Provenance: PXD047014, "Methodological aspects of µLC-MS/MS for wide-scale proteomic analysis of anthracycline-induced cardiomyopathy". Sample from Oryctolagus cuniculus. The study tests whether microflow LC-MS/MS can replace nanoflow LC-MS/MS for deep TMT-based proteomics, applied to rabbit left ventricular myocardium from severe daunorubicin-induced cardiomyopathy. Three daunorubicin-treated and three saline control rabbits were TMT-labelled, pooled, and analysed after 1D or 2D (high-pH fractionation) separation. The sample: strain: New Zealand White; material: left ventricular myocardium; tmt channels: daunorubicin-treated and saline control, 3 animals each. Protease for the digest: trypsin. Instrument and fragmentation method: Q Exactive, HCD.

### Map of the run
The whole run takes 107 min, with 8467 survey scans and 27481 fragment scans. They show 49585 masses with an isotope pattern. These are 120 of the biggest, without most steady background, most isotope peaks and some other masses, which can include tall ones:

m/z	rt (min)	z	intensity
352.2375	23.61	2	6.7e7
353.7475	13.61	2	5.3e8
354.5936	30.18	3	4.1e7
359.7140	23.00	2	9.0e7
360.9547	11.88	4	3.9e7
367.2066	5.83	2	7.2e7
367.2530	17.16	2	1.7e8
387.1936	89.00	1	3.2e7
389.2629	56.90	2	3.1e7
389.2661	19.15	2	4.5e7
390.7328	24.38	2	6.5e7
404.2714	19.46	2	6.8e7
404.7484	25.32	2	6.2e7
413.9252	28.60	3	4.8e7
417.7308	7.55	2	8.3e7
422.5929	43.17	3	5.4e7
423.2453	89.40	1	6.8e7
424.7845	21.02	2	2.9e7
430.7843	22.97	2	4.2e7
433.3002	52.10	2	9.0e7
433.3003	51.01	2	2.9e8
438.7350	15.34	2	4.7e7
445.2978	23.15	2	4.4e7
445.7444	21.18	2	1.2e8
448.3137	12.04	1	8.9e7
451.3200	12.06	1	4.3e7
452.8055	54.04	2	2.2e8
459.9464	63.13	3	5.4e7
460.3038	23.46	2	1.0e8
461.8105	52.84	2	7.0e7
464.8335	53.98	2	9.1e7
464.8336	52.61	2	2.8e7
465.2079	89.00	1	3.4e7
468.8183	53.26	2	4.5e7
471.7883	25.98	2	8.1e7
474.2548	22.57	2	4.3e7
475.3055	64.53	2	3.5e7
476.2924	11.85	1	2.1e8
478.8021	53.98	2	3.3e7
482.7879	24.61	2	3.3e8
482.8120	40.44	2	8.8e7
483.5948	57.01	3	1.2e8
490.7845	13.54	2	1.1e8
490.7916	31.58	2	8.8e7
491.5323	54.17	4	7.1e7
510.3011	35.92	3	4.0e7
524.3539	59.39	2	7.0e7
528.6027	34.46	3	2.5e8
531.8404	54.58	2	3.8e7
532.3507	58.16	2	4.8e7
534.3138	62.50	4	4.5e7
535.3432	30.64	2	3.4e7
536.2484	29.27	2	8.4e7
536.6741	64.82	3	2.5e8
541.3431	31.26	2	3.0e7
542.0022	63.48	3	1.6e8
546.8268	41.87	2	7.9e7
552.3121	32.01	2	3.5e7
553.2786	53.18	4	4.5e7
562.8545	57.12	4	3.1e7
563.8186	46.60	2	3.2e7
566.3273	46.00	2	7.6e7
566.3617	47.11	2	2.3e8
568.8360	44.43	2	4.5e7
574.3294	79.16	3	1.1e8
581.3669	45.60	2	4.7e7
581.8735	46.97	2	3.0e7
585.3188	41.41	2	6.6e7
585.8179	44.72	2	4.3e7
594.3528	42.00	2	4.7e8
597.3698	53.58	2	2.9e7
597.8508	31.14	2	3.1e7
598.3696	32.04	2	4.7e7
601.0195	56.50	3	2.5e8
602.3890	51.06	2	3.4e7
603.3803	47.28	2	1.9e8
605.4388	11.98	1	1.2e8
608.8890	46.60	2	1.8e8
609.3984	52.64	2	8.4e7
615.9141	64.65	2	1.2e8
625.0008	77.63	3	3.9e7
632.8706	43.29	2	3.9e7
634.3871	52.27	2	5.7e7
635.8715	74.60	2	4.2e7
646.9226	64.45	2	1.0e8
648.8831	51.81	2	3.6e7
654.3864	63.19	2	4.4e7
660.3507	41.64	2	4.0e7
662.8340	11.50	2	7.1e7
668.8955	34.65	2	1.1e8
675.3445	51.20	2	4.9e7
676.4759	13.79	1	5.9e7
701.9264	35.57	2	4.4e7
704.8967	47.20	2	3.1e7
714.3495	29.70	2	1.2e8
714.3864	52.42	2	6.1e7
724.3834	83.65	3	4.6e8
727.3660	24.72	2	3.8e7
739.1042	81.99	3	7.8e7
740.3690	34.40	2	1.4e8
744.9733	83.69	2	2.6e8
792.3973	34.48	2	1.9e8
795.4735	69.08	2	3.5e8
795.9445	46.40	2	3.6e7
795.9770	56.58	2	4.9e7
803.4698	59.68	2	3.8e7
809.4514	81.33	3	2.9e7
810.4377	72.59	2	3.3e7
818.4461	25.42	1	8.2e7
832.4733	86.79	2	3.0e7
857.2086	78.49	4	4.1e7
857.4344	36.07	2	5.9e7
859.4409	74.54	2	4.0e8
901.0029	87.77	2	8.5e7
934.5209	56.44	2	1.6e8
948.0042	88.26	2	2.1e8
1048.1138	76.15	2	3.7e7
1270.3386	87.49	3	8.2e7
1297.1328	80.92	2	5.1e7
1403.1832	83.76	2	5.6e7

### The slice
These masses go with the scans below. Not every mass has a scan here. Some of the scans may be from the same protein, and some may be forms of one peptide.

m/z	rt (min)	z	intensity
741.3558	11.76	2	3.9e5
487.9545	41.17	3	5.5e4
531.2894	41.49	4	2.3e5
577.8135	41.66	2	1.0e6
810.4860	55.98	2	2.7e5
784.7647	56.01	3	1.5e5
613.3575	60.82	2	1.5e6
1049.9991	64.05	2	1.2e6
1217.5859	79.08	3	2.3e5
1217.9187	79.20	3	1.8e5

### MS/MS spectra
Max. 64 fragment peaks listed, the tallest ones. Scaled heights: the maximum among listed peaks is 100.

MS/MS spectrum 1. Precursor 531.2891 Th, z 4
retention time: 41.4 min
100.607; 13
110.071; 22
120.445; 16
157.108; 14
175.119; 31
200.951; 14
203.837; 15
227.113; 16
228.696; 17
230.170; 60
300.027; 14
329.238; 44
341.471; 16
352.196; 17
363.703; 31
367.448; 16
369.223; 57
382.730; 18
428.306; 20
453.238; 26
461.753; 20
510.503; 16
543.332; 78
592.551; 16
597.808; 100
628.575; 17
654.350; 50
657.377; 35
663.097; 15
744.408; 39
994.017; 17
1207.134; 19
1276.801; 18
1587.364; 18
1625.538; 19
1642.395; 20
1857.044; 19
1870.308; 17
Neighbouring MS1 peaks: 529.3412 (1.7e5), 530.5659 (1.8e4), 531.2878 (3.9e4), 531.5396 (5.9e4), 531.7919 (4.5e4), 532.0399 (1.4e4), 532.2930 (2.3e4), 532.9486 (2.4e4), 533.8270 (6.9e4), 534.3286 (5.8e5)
Candidates, best first:
#1 [TMT6plex]-VVDNSALGNTPYHRPPR (secure)
Source protein: Large ribosomal subunit protein uL14m (G1TA38)
Labelled peaks: {"imm. H": 110.071, "y1-H2O+": 157.108, "y1+": 175.119, "tag ion": 230.170, "b1+": 329.238, "y3-NH3+": 352.196, "y3+": 369.223, "b2+": 428.306, "y7-NH3++": 453.238, "y7++": 461.753, "b3+": 543.332, "y10++": 597.808, "y11++": 654.350, "b4+": 657.377, "b5+": 744.408}

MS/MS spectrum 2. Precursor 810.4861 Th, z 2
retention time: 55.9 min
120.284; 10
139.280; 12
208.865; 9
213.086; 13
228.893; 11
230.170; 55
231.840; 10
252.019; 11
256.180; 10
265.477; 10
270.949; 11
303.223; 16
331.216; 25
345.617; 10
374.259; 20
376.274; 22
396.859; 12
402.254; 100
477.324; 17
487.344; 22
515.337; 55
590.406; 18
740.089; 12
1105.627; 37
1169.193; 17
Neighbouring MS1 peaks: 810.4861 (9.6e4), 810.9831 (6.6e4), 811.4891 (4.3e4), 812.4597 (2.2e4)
Candidates, best first:
#1 [TMT6plex]-TAIPTSTELTK[TMT6plex] (probable)
Source protein: A-kinase anchoring protein 12 (AKAP12, A0A5F9D6Z9)
Labelled peaks: {"tag ion": 230.170, "a1+": 303.223, "b1+": 331.216, "a2+": 374.259, "y1+": 376.274, "b2+": 402.254, "y2+": 477.324, "a3+": 487.344, "b3+": 515.337, "y3+": 590.406, "y8+": 1105.627}

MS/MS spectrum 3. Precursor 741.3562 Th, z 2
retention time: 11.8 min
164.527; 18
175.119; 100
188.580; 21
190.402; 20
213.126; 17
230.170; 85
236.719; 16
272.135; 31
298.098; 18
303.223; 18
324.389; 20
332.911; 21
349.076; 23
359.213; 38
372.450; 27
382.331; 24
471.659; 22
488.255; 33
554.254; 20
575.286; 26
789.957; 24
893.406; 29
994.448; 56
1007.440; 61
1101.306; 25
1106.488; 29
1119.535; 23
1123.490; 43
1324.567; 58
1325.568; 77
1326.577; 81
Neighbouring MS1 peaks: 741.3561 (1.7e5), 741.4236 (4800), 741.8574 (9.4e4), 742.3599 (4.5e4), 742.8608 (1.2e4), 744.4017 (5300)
Candidates, best first:
#1 [TMT6plex]-EESSSSGNVSNR (probable)
Source protein: Acyl-protein thioesterase 1 (LYPLA1, A0A5F9CDJ4)
Labelled peaks: {"y1+": 175.119, "tag ion": 230.170, "y2-NH3+": 272.135, "b1+": 359.213, "b2+": 488.255, "b3+": 575.286, "b7+": 893.406, "y10+": 994.448, "b8+": 1007.440, "y11+": 1123.490}

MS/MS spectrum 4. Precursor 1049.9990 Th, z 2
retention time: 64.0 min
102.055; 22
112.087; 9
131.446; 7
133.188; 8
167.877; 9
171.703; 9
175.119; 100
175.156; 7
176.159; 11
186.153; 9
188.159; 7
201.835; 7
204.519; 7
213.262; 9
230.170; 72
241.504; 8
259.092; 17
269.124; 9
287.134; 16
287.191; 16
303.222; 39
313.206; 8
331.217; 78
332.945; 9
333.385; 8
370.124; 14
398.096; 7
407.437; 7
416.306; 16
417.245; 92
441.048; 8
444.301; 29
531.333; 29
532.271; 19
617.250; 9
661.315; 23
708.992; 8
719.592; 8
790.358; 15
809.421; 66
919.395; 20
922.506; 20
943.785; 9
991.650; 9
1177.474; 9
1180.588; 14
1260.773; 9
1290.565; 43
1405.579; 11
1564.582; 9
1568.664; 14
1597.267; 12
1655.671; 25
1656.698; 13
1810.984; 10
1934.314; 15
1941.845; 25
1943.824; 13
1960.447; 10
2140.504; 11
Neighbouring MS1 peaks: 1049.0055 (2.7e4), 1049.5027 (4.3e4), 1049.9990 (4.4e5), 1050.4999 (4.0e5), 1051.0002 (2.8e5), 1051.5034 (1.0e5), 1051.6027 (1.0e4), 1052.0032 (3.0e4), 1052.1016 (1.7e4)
Candidates, best first:
#1 [TMT6plex]-TISYDLEEEEEDIER (secure)
Source protein: Laminin subunit alpha-2 (LAMA2, G1SX80)
Labelled peaks: {"imm. E": 102.055, "imm. R-NH3": 112.087, "y1+": 175.119, "tag ion": 230.170, "int(EE)": 259.092, "y2-NH3+": 287.134, "a1+": 303.222, "b1+": 331.217, "a2+": 416.306, "y3+": 417.245, "b2+": 444.301, "b3+": 531.333, "y4+": 532.271, "y5+": 661.315, "y6+": 790.358, "b5+": 809.421, "y7+": 919.395, "b6+": 922.506, "y9+": 1177.474, "b8+": 1180.588, "y10+": 1290.565, "y11+": 1405.579, "y12+": 1568.664}

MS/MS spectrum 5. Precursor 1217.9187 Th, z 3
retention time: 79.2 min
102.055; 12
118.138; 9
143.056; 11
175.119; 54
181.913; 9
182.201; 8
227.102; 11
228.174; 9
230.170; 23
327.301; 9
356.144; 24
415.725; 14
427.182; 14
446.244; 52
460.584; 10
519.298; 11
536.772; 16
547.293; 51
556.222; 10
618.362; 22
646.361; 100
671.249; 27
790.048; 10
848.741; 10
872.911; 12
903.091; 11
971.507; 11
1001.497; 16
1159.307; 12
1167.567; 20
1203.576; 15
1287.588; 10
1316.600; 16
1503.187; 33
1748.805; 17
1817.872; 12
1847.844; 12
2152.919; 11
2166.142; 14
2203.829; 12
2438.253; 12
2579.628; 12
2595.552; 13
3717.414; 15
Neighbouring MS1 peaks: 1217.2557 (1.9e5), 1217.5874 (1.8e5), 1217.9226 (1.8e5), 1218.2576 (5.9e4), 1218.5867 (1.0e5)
Candidates, best first:
#1 [TMT6plex]-TDTVPEEAEDAAATISATETLSEEEQEELRR isolated at M+2 (probable)
Source protein: Tumor protein D52 (A0A5F9CJ99)
Labelled peaks: {"imm. E": 102.055, "y1+": 175.119, "int(PE)": 227.102, "tag ion": 230.170, "int(PEE)": 356.144, "y6++": 415.725, "int(PEEA)": 427.182, "b2+": 446.244, "a3+": 519.298, "b3+": 547.293, "int(PEEAE)": 556.222, "a4+": 618.362, "b4+": 646.361, "int(PEEAED)": 671.249, "b7+": 1001.497, "y21++": 1167.567, "y10-NH3+": 1287.588, "b10+": 1316.600, "y14+": 1748.805}

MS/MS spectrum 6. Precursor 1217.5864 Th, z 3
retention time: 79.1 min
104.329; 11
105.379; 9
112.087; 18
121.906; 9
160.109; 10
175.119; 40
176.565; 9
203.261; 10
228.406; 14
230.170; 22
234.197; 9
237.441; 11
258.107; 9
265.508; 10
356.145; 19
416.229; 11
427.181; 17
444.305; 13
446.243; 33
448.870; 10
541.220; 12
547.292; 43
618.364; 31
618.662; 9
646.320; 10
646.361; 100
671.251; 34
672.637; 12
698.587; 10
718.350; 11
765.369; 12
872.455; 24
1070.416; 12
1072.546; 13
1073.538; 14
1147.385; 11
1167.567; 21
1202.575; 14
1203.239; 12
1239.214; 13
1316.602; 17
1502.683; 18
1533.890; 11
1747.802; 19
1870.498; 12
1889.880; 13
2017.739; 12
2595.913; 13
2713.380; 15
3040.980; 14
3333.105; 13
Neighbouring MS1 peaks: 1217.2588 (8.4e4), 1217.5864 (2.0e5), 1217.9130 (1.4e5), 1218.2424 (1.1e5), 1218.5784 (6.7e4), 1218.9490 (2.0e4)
Candidates, best first:
#1 [TMT6plex]-TDTVPEEAEDAAATISATETLSEEEQEELRR isolated at M+1 (probable)
Source protein: Tumor protein D52 (A0A5F9CJ99)
Labelled peaks: {"imm. R-NH3": 112.087, "y1+": 175.119, "tag ion": 230.170, "int(DAA)": 258.107, "int(PEE)": 356.145, "int(PEEA)": 427.181, "y3+": 444.305, "b2+": 446.243, "b3+": 547.292, "a4+": 618.364, "b4+": 646.361, "int(PEEAED)": 671.251, "b6+": 872.455, "b8+": 1072.546, "y21++": 1167.567, "b10+": 1316.602, "y27++": 1502.683, "y16-NH3+": 1889.880}

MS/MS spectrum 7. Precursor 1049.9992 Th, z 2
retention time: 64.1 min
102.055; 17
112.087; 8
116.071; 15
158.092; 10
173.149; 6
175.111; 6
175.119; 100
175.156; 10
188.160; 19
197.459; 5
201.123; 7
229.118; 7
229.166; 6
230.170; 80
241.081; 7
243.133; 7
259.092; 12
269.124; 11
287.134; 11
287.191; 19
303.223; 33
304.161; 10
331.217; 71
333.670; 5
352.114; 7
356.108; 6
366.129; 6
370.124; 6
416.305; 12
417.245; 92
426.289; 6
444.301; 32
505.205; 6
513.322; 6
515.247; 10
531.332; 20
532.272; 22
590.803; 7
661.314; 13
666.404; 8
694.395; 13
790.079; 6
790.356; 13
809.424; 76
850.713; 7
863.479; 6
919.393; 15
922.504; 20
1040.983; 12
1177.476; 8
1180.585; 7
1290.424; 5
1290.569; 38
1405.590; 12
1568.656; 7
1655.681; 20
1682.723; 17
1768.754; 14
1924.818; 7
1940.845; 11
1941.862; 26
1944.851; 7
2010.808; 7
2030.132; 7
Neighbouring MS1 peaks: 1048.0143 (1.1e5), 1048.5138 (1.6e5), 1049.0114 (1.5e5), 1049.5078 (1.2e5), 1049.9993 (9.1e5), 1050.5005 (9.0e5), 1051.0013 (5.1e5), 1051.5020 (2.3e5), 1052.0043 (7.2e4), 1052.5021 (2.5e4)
Same precursor as scan 4 and at about the same time. Shared peaks include that scan's y4+, y5+, y6+, y7+, y9+, y10+, y11+ and y12+.
Candidates, best first:
#1 [TMT6plex]-TISYDLEEEEEDIER (secure)
Source protein: Laminin subunit alpha-2 (LAMA2, G1SX80)
Labelled peaks: {"imm. E": 102.055, "imm. R-NH3": 112.087, "y1-NH3+": 158.092, "y1+": 175.119, "int(IS)": 201.123, "int(DL)": 229.118, "tag ion": 230.170, "int(EE-H2O)": 241.081, "int(LE)": 243.133, "int(EE)": 259.092, "y2-NH3+": 287.134, "a1+": 303.223, "y2+": 304.161, "b1+": 331.217, "int(SYD)": 366.129, "a2+": 416.305, "y3+": 417.245, "b2-H2O+": 426.289, "b2+": 444.301, "b3-H2O+": 513.322, "y4-NH3+": 515.247, "b3+": 531.332, "y4+": 532.272, "y5+": 661.314, "a4+": 666.404, "b4+": 694.395, "y6+": 790.356, "b5+": 809.424, "y7+": 919.393, "b6+": 922.504, "precursor-H2O++": 1040.983, "y9+": 1177.476, "b8+": 1180.585, "y10+": 1290.569, "y11+": 1405.590, "y12+": 1568.656, "y13+": 1655.681, "b12+": 1682.723, "y14+": 1768.754}

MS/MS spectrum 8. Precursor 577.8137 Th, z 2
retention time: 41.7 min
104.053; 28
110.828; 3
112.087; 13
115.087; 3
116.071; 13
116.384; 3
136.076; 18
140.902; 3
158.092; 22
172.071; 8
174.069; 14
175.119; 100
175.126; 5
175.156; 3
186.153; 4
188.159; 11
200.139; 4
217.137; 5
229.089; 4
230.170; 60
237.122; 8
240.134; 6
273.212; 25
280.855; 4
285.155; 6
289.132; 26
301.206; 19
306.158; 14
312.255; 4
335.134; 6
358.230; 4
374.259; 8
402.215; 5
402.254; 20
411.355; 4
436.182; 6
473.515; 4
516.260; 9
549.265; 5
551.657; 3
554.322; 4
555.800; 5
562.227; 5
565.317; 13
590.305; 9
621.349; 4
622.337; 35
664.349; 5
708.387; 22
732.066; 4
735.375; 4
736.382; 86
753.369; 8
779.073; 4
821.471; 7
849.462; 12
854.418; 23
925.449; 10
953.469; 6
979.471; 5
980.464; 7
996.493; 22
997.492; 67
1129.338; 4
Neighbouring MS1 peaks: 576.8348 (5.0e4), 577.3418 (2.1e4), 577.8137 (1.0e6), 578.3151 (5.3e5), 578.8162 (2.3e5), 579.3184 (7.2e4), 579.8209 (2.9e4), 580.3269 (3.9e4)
Candidates, best first:
#1 [TMT6plex]-ATYGNIMR (secure)
Source protein: Laminin subunit alpha-2 (LAMA2, G1SX80)
Labelled peaks: {"imm. M": 104.053, "imm. R-NH3": 112.087, "imm. Y": 136.076, "y1-NH3+": 158.092, "int(GN)": 172.071, "y1+": 175.119, "tag ion": 230.170, "a1+": 273.212, "int(GNI)": 285.155, "y2-NH3+": 289.132, "b1+": 301.206, "y2+": 306.158, "int(YGN)": 335.134, "a2+": 374.259, "y3-NH3+": 402.215, "b2+": 402.254, "int(TYGN)": 436.182, "y4-NH3+": 516.260, "b3+": 565.317, "y5+": 590.305, "b4+": 622.337, "a5+": 708.387, "b5+": 736.382, "y6+": 753.369, "a6+": 821.471, "b6+": 849.462, "y7+": 854.418}

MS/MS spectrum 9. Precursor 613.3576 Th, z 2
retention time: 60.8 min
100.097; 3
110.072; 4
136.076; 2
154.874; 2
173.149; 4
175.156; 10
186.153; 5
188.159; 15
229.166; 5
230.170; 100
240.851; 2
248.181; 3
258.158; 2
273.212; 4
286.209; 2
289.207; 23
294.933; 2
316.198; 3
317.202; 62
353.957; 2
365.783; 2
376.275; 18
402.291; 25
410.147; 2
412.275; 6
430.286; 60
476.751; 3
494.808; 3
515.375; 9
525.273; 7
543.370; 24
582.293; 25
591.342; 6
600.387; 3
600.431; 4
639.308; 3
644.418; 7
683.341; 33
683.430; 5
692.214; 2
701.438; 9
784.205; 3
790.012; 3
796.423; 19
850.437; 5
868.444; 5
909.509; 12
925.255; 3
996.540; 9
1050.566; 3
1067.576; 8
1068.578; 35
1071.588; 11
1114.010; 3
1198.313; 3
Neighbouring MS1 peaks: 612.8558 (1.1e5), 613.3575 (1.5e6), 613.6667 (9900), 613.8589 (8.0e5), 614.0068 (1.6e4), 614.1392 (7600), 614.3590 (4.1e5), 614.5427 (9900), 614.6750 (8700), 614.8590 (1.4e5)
Candidates, best first:
#1 [TMT6plex]-SIITGC[Methylthio]K[TMT6plex] (secure)
Source protein: Laminin subunit alpha-2 (LAMA2, G1SX80)
Labelled peaks: {"tag ion": 230.170, "a1+": 289.207, "b1+": 317.202, "y1+": 376.275, "a2+": 402.291, "b2-H2O+": 412.275, "b2+": 430.286, "a3+": 515.375, "y2+": 525.273, "b3+": 543.370, "y3+": 582.293, "b4+": 644.418, "y4+": 683.341, "b5-H2O+": 683.430, "b5+": 701.438, "y5+": 796.423, "b6+": 850.437, "y6+": 909.509}

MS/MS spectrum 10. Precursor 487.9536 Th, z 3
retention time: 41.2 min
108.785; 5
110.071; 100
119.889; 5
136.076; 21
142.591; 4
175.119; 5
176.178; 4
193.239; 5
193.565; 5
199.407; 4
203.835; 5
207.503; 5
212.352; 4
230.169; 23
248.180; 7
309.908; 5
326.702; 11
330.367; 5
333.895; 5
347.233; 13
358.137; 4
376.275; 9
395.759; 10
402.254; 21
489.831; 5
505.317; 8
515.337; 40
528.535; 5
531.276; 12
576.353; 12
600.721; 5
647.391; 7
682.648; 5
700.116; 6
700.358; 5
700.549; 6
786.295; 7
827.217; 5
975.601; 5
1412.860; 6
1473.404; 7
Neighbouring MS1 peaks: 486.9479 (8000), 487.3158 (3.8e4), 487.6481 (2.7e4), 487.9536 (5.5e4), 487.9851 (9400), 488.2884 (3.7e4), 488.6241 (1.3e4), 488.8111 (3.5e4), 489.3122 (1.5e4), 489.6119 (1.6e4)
Candidates, best first:
#1 [TMT6plex]-TALHYAAEK[TMT6plex] (probable)
Source protein: Ankyrin repeat and SOCS box protein 8 (ASB8, G1TDQ8)
Labelled peaks: {"imm. H": 110.071, "imm. Y": 136.076, "tag ion": 230.169, "b4++": 326.702, "y1+": 376.275, "b2+": 402.254, "y2+": 505.317, "b3+": 515.337, "y3+": 576.353, "y4+": 647.391}

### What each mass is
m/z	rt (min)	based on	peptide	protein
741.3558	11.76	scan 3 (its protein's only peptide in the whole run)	[TMT6plex]-EESSSSGNVSNR	LYPLA1 (rests on one peptide)
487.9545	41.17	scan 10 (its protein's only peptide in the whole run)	[TMT6plex]-TALHYAAEK[TMT6plex]	ASB8 (rests on one peptide)
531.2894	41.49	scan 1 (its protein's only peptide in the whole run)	[TMT6plex]-VVDNSALGNTPYHRPPR	Large ribosomal subunit protein uL14m (G1TA38) (rests on one peptide)
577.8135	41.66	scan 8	[TMT6plex]-ATYGNIMR	LAMA2
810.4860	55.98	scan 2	[TMT6plex]-TAIPTSTELTK[TMT6plex]	AKAP12
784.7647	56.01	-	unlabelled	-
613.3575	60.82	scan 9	[TMT6plex]-SIITGC[Methylthio]K[TMT6plex]	LAMA2
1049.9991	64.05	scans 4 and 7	[TMT6plex]-TISYDLEEEEEDIER	LAMA2
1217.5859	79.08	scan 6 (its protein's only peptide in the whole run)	[TMT6plex]-TDTVPEEAEDAAATISATETLSEEEQEELRR isolated at M+1	Tumor protein D52 (A0A5F9CJ99) (rests on one peptide)
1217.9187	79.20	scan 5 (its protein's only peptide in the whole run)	[TMT6plex]-TDTVPEEAEDAAATISATETLSEEEQEELRR isolated at M+2	Tumor protein D52 (A0A5F9CJ99) (rests on one peptide)

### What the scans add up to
- Scans 4, 7, 8 and 9: 3 peptides of Laminin subunit alpha-2 (LAMA2, G1SX80). These scans cover residues 609-623, 1056-1062 and 1347-1354 of its 3126 residues.